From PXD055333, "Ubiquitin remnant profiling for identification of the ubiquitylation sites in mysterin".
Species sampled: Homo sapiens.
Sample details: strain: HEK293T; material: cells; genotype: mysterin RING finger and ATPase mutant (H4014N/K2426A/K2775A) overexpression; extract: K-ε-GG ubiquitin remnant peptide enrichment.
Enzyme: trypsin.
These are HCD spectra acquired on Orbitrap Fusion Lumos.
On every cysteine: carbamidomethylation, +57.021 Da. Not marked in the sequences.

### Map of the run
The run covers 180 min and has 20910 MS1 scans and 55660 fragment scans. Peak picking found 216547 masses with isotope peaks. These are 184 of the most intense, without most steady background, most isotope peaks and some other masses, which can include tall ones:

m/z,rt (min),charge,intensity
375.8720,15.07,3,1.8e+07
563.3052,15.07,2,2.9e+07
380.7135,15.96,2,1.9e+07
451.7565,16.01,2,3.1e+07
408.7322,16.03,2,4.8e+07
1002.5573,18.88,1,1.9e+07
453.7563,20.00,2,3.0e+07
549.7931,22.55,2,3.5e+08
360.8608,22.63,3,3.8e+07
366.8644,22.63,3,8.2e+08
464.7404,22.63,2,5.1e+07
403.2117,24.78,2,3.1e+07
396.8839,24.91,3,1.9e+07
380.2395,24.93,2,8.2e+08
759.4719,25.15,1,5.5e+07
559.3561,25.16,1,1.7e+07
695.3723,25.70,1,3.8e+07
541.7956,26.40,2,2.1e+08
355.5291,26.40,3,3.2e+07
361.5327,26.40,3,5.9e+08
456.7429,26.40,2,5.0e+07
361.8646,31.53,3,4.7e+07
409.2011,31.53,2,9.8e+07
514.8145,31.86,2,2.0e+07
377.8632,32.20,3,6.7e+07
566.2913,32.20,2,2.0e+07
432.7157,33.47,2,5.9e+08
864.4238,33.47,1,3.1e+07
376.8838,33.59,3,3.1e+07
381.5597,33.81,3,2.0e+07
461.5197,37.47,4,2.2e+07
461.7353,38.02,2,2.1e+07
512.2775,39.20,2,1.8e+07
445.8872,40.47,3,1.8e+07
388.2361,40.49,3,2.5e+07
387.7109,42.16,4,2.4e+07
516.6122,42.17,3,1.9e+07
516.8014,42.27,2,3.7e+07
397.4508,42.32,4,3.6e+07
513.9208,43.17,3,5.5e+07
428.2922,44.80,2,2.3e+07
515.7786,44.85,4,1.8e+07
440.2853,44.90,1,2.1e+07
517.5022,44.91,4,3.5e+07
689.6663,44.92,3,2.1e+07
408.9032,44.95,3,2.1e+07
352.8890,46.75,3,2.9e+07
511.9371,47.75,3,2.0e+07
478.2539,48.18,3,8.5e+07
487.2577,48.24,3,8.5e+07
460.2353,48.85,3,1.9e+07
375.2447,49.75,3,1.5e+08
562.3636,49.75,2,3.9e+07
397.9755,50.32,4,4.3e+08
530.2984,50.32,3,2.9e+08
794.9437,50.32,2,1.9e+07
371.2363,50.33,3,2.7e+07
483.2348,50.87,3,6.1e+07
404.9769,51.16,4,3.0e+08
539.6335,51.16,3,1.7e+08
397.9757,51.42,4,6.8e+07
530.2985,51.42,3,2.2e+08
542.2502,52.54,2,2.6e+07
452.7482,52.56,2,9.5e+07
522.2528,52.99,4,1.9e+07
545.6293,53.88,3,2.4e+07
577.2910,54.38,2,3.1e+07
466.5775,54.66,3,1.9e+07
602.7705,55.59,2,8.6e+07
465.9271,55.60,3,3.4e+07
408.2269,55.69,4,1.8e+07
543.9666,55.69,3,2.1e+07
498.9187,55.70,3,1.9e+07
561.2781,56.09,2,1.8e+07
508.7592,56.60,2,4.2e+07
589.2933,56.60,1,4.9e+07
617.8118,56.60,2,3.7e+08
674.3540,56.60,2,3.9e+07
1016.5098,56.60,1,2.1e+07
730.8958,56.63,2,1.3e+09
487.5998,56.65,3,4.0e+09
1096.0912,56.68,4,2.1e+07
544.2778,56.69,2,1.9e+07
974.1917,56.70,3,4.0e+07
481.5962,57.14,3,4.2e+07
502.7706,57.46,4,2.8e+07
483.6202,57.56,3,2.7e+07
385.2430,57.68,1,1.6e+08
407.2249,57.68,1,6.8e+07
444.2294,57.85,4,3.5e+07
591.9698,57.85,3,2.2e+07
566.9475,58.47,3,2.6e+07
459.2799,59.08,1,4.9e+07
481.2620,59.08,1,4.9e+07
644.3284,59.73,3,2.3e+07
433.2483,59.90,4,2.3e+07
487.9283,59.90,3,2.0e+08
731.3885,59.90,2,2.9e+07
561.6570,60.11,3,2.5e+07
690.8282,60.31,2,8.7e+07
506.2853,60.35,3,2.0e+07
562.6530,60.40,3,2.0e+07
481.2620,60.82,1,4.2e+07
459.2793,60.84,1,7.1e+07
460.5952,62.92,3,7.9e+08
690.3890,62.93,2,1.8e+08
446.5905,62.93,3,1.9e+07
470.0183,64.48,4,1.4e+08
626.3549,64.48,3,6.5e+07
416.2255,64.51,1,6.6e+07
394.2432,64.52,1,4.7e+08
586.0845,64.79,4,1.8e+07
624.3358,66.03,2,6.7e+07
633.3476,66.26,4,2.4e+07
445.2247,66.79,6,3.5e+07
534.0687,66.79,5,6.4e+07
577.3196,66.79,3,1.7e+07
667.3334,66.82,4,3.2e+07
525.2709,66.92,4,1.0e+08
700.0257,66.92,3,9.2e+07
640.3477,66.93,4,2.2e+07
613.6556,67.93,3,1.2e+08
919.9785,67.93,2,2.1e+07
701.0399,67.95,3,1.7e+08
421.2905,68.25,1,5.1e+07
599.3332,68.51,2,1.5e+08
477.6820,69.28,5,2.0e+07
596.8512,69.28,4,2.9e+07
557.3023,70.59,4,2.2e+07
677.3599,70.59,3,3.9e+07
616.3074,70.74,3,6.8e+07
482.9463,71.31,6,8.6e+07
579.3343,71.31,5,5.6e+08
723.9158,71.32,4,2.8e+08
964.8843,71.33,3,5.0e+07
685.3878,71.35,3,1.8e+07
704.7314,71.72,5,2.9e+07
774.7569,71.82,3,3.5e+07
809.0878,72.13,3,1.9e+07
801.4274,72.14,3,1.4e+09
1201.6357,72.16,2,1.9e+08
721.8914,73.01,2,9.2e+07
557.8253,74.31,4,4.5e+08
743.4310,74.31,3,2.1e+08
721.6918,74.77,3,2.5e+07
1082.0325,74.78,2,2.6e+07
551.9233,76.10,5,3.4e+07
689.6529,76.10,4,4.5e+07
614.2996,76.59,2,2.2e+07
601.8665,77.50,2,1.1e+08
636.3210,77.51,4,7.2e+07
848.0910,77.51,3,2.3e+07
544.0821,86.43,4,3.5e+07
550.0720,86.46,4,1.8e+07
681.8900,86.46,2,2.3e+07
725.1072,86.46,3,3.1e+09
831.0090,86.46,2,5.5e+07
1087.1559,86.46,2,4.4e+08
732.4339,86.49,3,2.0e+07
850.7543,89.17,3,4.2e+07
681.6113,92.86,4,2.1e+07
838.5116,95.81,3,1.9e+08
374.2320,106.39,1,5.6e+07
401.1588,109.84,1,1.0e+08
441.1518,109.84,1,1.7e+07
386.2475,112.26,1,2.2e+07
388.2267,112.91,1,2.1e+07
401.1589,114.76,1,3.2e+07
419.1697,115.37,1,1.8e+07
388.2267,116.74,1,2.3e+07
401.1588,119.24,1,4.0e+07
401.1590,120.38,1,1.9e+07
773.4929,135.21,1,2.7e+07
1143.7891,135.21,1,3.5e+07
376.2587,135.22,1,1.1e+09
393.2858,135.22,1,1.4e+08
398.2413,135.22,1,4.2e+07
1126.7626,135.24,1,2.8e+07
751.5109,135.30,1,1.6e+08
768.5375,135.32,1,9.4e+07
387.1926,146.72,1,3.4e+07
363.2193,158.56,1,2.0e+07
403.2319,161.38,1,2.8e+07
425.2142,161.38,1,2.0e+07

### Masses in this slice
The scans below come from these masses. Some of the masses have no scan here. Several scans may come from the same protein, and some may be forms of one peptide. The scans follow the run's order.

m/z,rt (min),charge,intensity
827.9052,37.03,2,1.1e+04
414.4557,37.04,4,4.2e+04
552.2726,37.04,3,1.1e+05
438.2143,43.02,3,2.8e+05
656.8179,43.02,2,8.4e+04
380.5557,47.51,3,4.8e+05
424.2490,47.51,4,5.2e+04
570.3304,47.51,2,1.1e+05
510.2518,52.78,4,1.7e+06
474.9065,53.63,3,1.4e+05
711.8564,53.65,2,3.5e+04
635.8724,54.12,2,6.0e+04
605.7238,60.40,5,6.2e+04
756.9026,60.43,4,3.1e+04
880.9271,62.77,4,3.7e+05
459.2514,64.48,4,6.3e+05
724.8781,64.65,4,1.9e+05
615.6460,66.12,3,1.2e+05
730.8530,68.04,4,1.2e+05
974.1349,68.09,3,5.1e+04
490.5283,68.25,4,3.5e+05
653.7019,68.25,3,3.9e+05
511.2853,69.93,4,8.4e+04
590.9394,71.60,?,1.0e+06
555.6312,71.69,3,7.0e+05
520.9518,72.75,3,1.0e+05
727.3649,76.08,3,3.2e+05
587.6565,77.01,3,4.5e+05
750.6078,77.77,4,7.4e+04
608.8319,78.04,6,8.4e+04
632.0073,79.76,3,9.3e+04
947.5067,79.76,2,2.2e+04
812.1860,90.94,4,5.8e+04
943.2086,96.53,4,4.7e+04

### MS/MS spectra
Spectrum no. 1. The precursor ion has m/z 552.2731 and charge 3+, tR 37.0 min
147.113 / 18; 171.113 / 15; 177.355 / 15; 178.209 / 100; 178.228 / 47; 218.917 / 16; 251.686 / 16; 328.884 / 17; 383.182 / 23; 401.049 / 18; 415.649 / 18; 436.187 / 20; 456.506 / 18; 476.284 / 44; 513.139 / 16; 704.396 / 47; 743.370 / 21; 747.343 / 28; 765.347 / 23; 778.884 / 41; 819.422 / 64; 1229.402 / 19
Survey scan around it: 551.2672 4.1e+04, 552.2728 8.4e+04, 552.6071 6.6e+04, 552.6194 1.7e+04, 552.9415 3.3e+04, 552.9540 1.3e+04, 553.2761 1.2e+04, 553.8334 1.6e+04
Interpreted peaks:
147.11 y1+
383.18 b7++
436.19 internal SNFS
476.28 y3+
704.40 y5+
747.34 b7-H2O+
765.35 b7+
819.42 y6+
Leading candidate: KSNFSNSADDIK(+114.04)SK (probable) or KSNFSNSADDIKSK(+114.04) (unlikely)
These differ only in where the modification sits.

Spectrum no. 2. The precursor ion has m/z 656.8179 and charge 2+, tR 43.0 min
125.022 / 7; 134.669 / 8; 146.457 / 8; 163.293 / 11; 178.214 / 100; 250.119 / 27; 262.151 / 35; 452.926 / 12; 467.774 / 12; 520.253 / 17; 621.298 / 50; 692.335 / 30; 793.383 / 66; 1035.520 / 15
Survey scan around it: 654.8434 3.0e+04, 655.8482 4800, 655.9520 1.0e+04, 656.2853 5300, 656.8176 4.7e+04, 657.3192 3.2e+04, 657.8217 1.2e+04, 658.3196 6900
Interpreted peaks:
250.12 a2+
262.15 y2+
520.25 b3+
621.30 b4+
692.34 b5+
793.38 y7+
1035.52 y8+
Leading candidate: NYK(+114.04)TAPFDSR (confident)

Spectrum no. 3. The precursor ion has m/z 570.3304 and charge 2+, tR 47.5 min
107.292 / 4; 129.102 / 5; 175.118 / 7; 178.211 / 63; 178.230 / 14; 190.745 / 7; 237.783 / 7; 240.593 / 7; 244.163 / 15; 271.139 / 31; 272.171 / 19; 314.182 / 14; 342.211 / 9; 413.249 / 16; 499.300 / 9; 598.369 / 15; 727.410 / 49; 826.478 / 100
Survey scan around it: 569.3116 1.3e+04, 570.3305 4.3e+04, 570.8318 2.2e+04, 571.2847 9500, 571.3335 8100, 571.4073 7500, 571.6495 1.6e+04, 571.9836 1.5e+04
Interpreted peaks:
175.12 y1+
272.17 y2+
314.18 b2+
342.21 internal K(+114.04)V
413.25 b3+
499.30 y4+
598.37 y5+
727.41 y6+
826.48 y7+
Leading candidate: AK(+114.04)VEVNIPR (confident)

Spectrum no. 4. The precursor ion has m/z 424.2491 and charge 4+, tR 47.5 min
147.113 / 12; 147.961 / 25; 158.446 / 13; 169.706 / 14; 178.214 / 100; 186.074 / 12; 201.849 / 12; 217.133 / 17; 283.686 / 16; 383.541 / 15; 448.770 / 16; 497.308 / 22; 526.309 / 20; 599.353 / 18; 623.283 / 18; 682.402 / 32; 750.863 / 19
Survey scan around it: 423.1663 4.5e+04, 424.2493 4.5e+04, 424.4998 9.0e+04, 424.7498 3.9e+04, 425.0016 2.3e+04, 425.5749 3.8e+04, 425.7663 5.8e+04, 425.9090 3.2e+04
Interpreted peaks:
147.11 y1+
448.77 y7++
497.31 b5+
526.31 y3+
682.40 y5+
Leading candidate: TGKPLPFGTLGVHK(+114.04)K (probable)

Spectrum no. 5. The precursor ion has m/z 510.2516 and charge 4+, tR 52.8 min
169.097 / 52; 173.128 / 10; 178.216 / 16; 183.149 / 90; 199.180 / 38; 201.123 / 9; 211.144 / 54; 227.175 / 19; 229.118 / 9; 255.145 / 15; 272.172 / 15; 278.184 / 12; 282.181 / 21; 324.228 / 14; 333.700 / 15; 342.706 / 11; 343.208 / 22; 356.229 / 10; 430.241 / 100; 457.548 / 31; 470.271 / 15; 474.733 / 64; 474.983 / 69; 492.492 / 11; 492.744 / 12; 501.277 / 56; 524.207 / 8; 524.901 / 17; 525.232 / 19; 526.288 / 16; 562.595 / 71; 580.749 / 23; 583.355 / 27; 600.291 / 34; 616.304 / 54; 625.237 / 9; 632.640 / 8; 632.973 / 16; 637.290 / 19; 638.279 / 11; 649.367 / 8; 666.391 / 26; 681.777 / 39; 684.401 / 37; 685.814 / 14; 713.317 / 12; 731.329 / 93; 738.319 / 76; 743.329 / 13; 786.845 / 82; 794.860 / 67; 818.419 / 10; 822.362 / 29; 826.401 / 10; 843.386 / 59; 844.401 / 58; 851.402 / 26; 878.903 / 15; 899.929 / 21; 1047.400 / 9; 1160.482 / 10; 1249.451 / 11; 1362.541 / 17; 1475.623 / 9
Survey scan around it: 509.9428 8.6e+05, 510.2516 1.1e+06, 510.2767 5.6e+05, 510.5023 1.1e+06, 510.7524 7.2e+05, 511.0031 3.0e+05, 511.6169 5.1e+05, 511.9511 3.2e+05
Interpreted peaks:
255.15 y2-NH3+
272.17 y2+
713.32 y6-H2O+
731.33 y6+
826.40 b15++
Leading candidate: RETPPLEDLAANQSEDPR (possible)

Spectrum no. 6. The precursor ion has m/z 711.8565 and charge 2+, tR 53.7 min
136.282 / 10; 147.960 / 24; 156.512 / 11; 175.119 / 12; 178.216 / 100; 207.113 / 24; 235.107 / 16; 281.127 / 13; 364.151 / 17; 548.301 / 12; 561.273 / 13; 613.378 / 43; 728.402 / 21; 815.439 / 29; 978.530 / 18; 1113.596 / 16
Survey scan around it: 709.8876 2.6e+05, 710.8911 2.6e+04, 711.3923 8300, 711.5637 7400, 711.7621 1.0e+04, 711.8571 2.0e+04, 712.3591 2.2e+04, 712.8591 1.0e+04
Interpreted peaks:
175.12 y1+
207.11 a2+
235.11 b2+
364.15 b3+
613.38 y4+
728.40 y5+
815.44 y6+
Leading candidate: AYEMLSDPVK(+114.04)R (confident)

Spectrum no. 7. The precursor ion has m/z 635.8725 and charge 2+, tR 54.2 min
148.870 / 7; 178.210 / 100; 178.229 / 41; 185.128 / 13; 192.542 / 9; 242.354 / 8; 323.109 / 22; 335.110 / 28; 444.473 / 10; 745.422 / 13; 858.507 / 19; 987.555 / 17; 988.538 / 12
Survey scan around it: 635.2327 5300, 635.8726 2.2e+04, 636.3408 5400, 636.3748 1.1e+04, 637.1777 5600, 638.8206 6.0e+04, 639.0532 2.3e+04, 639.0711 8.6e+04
Interpreted peaks:
185.13 b2+
745.42 y5+
858.51 y6+
987.56 y7+
Leading candidate: LAVEILNK(+114.04)EK (likely) or LAVEILNKEK(+114.04) (unlikely)
These differ only in where the modification sits.

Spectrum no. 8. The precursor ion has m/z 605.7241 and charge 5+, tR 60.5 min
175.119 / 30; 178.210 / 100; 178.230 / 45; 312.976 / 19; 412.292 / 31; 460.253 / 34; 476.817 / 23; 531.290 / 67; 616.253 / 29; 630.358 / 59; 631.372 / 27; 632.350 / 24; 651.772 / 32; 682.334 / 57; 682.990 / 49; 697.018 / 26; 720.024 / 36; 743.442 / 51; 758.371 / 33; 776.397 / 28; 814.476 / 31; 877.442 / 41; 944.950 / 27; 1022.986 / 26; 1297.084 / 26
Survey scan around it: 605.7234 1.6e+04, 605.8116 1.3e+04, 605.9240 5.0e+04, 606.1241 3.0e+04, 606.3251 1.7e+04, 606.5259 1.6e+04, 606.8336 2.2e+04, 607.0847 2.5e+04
Interpreted peaks:
175.12 y1+
412.29 b4+
460.25 y4+
531.29 y5+
630.36 y6+
682.33 y19+++
720.02 y20+++
743.44 y7+
814.48 y8+
1022.99 y19++
Leading candidate: KAVIVK(+114.04)NIDDGTSDRPYSHALVAGIDR (probable) or K(+114.04)AVIVKNIDDGTSDRPYSHALVAGIDR (unlikely)
These differ only in where the modification sits.

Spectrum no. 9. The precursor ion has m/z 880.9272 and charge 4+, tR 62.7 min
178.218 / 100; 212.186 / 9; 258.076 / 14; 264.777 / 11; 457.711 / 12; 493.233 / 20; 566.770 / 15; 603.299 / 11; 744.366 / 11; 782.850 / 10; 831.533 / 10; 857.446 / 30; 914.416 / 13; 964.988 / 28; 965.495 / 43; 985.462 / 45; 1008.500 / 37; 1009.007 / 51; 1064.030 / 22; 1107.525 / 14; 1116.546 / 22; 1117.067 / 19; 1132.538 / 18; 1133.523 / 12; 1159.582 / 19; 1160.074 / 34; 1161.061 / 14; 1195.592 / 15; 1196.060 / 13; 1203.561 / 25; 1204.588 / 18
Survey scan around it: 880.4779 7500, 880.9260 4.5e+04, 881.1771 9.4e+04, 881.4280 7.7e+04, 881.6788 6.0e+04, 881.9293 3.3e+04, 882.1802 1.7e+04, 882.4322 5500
Interpreted peaks:
457.71 b7++
493.23 b8++
566.77 b9++
744.37 y19+++
857.45 y14++
914.42 b7+
964.99 y16++
965.50 y16++ 13C
985.46 b8+
1008.50 y17++
1009.01 y17++ 13C
1064.03 y18-NH3++
1107.53 y19-NH3++
1132.54 b9+
1159.58 y20++
1160.07 y20++ 13C
1203.56 b10+
Leading candidate: LQREEEEAFASSQSSQGAQSLTFSKFEEK(+114.04)K (possible) or LQREEEEAFASSQSSQGAQSLTFSK(+114.04)FEEKK (unlikely)
These differ only in where the modification sits.

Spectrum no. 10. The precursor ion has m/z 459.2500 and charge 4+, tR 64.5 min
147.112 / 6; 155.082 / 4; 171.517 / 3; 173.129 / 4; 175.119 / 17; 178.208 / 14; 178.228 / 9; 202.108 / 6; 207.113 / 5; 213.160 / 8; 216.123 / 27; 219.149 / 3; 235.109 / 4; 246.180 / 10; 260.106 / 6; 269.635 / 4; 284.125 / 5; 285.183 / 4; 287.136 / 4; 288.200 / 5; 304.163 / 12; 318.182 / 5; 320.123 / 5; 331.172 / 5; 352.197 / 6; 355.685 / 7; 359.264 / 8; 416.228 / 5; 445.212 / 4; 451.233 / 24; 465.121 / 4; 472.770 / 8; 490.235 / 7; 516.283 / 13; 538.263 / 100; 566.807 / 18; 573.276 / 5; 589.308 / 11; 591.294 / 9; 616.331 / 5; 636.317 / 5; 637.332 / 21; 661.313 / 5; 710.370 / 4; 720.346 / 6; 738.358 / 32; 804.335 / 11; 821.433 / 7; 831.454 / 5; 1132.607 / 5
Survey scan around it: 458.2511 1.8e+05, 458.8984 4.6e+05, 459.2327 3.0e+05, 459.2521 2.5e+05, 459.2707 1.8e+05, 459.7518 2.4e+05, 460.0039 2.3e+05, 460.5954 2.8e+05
Interpreted peaks:
175.12 y1+
318.18 internal FGL
320.12 internal GDF
416.23 y6++
472.77 y7++
490.24 b5+
516.28 y8++
566.81 y9++
589.31 y5+
616.33 y10++
821.43 b15-H2O++
831.45 y6+
1132.61 y9+
Leading candidate: IGDFGLVTSLK(+114.04)NDGKR (likely) or IGDFGLVTSLKNDGK(+114.04)R (unlikely)
These differ only in where the modification sits.

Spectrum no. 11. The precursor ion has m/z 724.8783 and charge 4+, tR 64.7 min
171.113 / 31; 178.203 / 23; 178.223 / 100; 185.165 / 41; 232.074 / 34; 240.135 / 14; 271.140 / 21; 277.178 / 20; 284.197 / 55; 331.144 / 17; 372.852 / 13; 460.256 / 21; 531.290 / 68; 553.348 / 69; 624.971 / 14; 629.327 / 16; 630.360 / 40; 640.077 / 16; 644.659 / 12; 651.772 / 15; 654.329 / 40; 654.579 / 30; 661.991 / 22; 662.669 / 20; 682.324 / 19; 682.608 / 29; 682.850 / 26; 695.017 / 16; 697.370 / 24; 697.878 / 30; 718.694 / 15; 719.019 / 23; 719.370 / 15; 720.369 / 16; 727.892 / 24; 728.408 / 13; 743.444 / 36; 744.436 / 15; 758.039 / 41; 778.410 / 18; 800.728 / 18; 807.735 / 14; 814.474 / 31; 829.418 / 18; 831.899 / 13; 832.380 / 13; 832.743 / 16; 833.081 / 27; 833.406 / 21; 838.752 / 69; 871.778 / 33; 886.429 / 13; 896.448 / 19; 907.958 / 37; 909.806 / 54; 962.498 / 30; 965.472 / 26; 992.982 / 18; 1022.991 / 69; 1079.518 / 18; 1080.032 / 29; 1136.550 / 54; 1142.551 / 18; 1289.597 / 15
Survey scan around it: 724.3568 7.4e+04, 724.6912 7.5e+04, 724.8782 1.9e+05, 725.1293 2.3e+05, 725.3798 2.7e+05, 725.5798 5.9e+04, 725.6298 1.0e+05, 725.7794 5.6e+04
Relative to scan 8, the neutral mass is about 128.10 Da lighter. Recurring here: scan 8's y4+, y5+, y6+, y7+, y8+, y19++ and y19+++. Shifted by that mass: that scan's b4+ to 284.20 (b3+ here).
Interpreted peaks:
171.11 b2+
284.20 b3+
460.26 y4+
531.29 y5+
630.36 y6+
682.32 y19+++
695.02 b18+++
718.69 b19+++
719.37 y13-NH3++
720.37 prec-H2O++++
727.89 y13++
743.44 y7+
758.04 y21+++
814.47 y8+
838.75 y22+++
871.78 y23+++
907.96 y17++
965.47 y18++
1022.99 y19++
1079.52 y20++
1136.55 y21++
Leading candidate: AVIVK(+114.04)NIDDGTSDRPYSHALVAGIDR (confident)

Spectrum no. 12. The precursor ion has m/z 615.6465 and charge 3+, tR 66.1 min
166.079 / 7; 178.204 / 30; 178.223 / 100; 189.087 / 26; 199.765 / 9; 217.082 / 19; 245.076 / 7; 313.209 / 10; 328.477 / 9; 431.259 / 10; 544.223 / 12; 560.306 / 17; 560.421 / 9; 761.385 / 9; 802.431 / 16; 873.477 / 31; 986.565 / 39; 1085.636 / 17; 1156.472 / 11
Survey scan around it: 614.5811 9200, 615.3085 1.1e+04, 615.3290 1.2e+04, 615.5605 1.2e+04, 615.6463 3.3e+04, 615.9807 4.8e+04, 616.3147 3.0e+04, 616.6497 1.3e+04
Interpreted peaks:
189.09 a2+
217.08 b2+
245.08 internal DE
431.26 y4+
560.31 y5+
802.43 y6+
873.48 y7+
986.57 y8+
1085.64 y9+
Leading candidate: DTDEADLVLAK(+114.04)EANVK (probable)

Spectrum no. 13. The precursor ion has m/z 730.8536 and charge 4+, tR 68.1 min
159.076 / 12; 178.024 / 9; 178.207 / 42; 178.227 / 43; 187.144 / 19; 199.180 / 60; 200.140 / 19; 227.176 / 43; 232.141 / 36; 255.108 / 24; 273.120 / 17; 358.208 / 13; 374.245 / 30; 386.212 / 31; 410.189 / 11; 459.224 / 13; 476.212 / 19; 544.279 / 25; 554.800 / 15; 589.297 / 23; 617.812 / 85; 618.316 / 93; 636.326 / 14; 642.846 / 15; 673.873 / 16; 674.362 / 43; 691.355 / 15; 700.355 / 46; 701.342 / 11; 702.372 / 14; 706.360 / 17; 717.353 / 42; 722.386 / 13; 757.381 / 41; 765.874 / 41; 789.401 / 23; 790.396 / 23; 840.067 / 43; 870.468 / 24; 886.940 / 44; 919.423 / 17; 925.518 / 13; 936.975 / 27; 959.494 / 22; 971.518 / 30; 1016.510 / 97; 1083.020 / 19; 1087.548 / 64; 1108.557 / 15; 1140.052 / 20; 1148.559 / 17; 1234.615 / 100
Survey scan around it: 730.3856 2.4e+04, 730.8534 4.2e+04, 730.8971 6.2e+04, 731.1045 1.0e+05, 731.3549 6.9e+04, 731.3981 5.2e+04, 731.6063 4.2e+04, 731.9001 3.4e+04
Interpreted peaks:
159.08 b2+
255.11 b3-H2O+
273.12 b3+
386.21 y3+
554.80 y9++
636.33 y10++
691.36 y12-H2O++
700.36 y12++
757.38 y6+
765.87 y13++
870.47 y7+
886.94 y14++
971.52 y8+
1108.56 y9+
Leading candidate: GTNIQENEYVK(+114.04)MGAYHTIELEPNR (probable)

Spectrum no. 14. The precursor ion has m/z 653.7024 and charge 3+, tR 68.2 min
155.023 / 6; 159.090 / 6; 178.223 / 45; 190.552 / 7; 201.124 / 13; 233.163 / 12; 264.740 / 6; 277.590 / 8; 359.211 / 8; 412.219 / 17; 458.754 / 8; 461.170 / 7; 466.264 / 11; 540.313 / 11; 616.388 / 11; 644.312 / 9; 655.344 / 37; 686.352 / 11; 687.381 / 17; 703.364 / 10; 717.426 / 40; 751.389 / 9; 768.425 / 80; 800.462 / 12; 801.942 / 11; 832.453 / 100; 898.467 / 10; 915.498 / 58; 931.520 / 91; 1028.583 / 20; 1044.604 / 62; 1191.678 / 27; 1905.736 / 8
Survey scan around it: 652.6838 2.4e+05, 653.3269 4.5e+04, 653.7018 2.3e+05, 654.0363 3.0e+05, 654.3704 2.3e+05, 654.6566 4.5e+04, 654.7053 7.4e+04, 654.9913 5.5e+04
Interpreted peaks:
201.12 a2+
359.21 y5++
412.22 internal PSNI
466.26 y7++
616.39 y4+
655.34 b6+
717.43 y5+
751.39 b7-NH3+
768.43 b7+
801.94 y13++
832.45 y6+
898.47 b8-NH3+
915.50 b8+
931.52 y7+
1028.58 b9+
1044.60 y8+
1191.68 y9+
Leading candidate: DLKPSNIFLVDTK(+114.04)QVK (probable)

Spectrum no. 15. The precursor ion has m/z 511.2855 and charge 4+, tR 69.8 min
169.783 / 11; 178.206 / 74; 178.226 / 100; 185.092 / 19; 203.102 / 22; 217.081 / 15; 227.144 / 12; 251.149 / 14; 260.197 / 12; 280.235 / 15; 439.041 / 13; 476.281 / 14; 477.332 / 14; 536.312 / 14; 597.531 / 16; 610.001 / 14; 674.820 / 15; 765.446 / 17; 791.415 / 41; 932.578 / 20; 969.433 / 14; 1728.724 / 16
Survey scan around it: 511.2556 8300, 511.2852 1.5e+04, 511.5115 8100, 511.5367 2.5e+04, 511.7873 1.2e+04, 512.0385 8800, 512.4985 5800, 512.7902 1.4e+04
Interpreted peaks: nothing assigned
Leading candidate: not identified

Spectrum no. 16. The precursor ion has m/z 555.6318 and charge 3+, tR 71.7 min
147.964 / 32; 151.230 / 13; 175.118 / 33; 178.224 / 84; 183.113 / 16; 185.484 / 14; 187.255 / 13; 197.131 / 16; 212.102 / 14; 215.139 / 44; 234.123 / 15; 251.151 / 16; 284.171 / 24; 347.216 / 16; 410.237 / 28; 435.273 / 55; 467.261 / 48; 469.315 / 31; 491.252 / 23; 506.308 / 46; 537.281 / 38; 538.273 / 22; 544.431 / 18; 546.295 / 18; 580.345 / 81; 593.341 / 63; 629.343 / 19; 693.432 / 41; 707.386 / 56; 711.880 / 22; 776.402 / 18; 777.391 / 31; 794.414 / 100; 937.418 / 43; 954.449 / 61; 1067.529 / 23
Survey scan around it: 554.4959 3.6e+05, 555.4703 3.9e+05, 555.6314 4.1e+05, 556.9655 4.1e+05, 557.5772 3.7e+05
Interpreted peaks:
175.12 y1+
215.14 a2+
347.22 b5-H2O++
435.27 y3+
467.26 b3-H2O+
469.32 internal LK(+114.04)L
506.31 y4+
580.35 b4-H2O+
593.34 y5+
629.34 internal K(+114.04)LLC
693.43 b5-H2O+
707.39 y6+
711.88 y11++
776.40 y7-H2O+
777.39 y7-NH3+
794.41 y7+
937.42 y8-NH3+
954.45 y8+
1067.53 y9+
Leading candidate: ELK(+114.04)LLCSNSAFLR (confident)

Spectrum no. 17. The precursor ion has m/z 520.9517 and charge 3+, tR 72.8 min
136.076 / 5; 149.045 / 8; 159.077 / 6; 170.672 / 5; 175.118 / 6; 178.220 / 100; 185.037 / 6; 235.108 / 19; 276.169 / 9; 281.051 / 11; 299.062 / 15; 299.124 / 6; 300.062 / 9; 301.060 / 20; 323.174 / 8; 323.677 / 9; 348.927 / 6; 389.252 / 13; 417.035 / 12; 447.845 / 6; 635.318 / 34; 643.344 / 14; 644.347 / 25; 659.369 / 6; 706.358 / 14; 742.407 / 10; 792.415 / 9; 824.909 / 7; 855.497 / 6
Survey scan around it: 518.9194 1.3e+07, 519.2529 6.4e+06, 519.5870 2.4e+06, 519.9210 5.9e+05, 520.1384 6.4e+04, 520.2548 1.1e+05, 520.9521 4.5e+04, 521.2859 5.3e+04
Interpreted peaks:
175.12 y1+
276.17 y2+
389.25 y3+
635.32 y5+
643.34 b11++
706.36 y6+
742.41 b6+
855.50 b7+
Leading candidate: VTK(+114.04)ALDLADMITR (confident)

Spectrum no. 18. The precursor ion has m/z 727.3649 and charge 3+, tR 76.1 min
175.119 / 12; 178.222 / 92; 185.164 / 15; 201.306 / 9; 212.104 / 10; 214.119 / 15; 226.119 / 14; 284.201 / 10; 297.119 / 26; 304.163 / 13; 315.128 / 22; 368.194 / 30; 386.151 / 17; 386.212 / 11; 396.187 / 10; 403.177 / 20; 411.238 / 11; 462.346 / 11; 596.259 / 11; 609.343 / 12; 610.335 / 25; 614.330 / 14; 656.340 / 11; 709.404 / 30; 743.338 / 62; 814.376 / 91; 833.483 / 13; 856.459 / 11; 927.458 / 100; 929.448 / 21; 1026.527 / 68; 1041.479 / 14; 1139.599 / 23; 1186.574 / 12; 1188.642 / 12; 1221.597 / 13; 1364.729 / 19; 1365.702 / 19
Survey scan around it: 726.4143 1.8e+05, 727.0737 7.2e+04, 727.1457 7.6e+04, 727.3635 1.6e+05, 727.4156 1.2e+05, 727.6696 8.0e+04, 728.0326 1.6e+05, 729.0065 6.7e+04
Interpreted peaks:
175.12 y1+
214.12 internal NV
226.12 internal PQ
297.12 b3-H2O+
304.16 y2+
315.13 b3+
386.15 internal CPQ
396.19 b4-H2O+
403.18 internal K(+114.04)C
596.26 y4+
656.34 b5+
743.34 y5+
814.38 y6+
927.46 y7+
1026.53 y8+
1041.48 b8+
1139.60 y9+
1364.73 y11+
Leading candidate: EANVK(+114.04)CPQIVIAFYEER (confident)

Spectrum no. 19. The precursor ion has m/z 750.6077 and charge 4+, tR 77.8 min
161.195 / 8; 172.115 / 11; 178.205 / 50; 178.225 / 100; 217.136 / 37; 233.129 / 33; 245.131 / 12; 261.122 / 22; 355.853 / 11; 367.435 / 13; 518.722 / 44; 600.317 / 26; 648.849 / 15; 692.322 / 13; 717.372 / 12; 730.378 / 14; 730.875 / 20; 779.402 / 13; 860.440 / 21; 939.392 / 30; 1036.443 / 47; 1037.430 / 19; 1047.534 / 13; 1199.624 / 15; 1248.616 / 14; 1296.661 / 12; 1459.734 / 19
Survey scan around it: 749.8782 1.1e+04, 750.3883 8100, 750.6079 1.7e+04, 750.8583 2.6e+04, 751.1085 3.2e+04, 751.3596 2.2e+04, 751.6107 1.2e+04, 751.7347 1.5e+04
Interpreted peaks:
217.14 a2+
245.13 b2+
518.72 y9++
692.32 y6+
939.39 y8+
1036.44 y9+
Leading candidate: MIPYPLEK(+114.04)GHLFYPYPSCTETADR (possible)

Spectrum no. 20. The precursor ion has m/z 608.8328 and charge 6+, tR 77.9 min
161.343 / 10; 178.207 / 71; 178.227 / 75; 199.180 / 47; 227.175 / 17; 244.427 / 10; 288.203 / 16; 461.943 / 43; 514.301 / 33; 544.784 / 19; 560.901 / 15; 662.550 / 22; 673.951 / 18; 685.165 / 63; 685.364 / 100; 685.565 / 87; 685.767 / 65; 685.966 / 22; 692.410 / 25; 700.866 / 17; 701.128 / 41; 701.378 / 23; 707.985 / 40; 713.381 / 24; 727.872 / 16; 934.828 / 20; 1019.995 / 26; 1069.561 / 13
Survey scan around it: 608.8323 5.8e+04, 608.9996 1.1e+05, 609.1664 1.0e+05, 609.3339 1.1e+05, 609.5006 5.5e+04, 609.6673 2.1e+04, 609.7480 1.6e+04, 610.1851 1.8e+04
Interpreted peaks:
199.18 a2+
227.18 b2+
288.20 y2+
461.94 y11+++
514.30 y4+
692.41 y11++
713.38 y18+++
1069.56 y18++
Leading candidate: IIIK(+114.04)EHPVIESHPDNALEDLRLDKPFPELR (possible)

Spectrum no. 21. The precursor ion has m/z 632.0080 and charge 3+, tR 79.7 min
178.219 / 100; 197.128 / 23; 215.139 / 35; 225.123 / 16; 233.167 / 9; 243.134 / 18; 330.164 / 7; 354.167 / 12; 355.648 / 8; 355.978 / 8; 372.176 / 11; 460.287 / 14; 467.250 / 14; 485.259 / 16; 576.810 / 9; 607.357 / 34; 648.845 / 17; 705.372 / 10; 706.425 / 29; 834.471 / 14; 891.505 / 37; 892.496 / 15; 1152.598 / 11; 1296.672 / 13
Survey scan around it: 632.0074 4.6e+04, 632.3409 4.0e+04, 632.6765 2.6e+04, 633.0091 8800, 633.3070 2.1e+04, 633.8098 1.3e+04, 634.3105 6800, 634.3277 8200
Interpreted peaks:
215.14 a2+
225.12 b2-H2O+
243.13 b2+
354.17 b3-H2O+
372.18 b3+
460.29 y3+
467.25 b4-H2O+
485.26 b4+
576.81 y10++
607.36 y4+
648.85 y12++
705.37 y13++
706.43 y5+
834.47 y6+
891.51 y7+
1296.67 y12+
Leading candidate: EIELIGSGGFGQVFK(+114.04)AK (confident)

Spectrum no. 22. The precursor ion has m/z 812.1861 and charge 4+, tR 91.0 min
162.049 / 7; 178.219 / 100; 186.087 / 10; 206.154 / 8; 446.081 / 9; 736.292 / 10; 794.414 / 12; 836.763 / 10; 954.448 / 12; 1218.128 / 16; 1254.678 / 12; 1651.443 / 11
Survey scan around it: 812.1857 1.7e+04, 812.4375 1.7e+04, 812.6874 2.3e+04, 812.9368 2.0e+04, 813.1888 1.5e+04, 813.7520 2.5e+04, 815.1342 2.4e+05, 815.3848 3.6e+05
Interpreted peaks:
794.41 y7+
954.45 y8+
1218.13 y20++
Leading candidate: LLQSIGQAPESISEK(+114.04)ELKLLCSNSAFLR (unlikely) or LLQSIGQAPESISEKELK(+114.04)LLCSNSAFLR (unlikely)
These differ only in where the modification sits.

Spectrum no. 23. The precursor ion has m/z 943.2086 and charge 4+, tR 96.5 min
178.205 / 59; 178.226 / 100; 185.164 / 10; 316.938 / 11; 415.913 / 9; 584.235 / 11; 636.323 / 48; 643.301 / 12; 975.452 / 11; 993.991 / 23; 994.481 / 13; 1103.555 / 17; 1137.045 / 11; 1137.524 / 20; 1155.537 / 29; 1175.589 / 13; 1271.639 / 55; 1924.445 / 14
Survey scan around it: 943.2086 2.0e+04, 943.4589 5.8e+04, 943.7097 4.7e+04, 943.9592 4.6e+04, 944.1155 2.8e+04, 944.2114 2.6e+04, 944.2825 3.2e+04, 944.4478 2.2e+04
Interpreted peaks:
636.32 y11++
1103.56 y9+
1137.52 b10-H2O+
1155.54 b10+
1271.64 y11+
Leading candidate: (+42.01)-SAIQNLHSFDPFADASK(+114.04)GDDLLPAGTEDYIHIR (possible)

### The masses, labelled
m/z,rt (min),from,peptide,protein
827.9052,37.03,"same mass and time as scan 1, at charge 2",KSNFSNSADDIK(+114.04)SK (site uncertain),CBX5
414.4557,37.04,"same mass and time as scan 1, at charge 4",KSNFSNSADDIK(+114.04)SK (site uncertain),CBX5
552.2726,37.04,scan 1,KSNFSNSADDIK(+114.04)SK (site uncertain),CBX5
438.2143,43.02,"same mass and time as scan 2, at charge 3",NYK(+114.04)TAPFDSR,COX6B1
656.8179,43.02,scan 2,NYK(+114.04)TAPFDSR,COX6B1
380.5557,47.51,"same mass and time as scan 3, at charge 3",AK(+114.04)VEVNIPR,PELO
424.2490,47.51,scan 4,TGKPLPFGTLGVHK(+114.04)K,LIG3
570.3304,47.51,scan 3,AK(+114.04)VEVNIPR,PELO
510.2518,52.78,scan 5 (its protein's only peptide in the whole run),RETPPLEDLAANQSEDPR (only a guess),"DISP3, if the peptide is right (rests on one peptide)"
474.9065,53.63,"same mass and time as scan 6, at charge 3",AYEMLSDPVK(+114.04)R,DNAJC2
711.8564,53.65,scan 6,AYEMLSDPVK(+114.04)R,DNAJC2
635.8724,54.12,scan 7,LAVEILNK(+114.04)EK (site uncertain),EIF2AK2
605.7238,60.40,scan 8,KAVIVK(+114.04)NIDDGTSDRPYSHALVAGIDR (site uncertain),RPL27
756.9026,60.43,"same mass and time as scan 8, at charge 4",KAVIVK(+114.04)NIDDGTSDRPYSHALVAGIDR (site uncertain),RPL27
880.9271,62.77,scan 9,LQREEEEAFASSQSSQGAQSLTFSKFEEK(+114.04)K (site uncertain),RABGEF1
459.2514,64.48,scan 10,IGDFGLVTSLK(+114.04)NDGKR (site uncertain),EIF2AK2
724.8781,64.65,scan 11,AVIVK(+114.04)NIDDGTSDRPYSHALVAGIDR,RPL27
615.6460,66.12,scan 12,DTDEADLVLAK(+114.04)EANVK,CBX5
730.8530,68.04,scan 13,GTNIQENEYVK(+114.04)MGAYHTIELEPNR,PELO
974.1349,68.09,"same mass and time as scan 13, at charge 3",GTNIQENEYVK(+114.04)MGAYHTIELEPNR,PELO
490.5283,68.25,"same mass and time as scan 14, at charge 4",DLKPSNIFLVDTK(+114.04)QVK,EIF2AK2
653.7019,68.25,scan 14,DLKPSNIFLVDTK(+114.04)QVK,EIF2AK2
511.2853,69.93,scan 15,unassigned,-
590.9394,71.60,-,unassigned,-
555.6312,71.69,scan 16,ELK(+114.04)LLCSNSAFLR,NAE1
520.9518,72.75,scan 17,VTK(+114.04)ALDLADMITR,LIG3
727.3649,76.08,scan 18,EANVK(+114.04)CPQIVIAFYEER,CBX5
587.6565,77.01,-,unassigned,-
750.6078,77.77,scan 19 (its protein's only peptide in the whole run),MIPYPLEK(+114.04)GHLFYPYPSCTETADR (uncertain),"ST7L, if the peptide is right (rests on one peptide)"
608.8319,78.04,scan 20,IIIK(+114.04)EHPVIESHPDNALEDLRLDKPFPELR (uncertain),"NAE1, if the peptide is right"
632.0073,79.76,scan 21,EIELIGSGGFGQVFK(+114.04)AK,EIF2AK2
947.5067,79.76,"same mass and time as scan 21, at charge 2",EIELIGSGGFGQVFK(+114.04)AK,EIF2AK2
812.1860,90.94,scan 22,LLQSIGQAPESISEK(+114.04)ELKLLCSNSAFLR (only a guess),"NAE1, if the peptide is right"
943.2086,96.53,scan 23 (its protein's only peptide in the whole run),(+42.01)-SAIQNLHSFDPFADASK(+114.04)GDDLLPAGTEDYIHIR (uncertain),"EIF1, if the peptide is right (rests on one peptide)"

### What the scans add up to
- Scans 1, 12 and 18: 3 peptides of Chromobox protein homolog 5 (CBX5, P45973). These scans cover residues 91-104 and 144-171 of its 191 residues.
- Scans 3 and 13: 2 peptides of Protein pelota homolog (PELO, Q9BRX2). These scans cover residues 85-108 and 161-169 of its 385 residues.
- Scans 4 and 17: 2 peptides of DNA ligase 3 (LIG3, P49916). These scans cover residues 568-582 and 636-648 of its 1009 residues.
- Scans 7, 10, 14 and 21: 4 peptides of Interferon-induced, double-stranded RNA-activated protein kinase (EIF2AK2, P19525). These scans cover residues 70-79, 269-285 and 414-445 of its 551 residues.
- Scans 8 and 11: 2 peptides of Large ribosomal subunit protein eL27 (RPL27, P61353). These scans cover residues 22-48 of its 136 residues.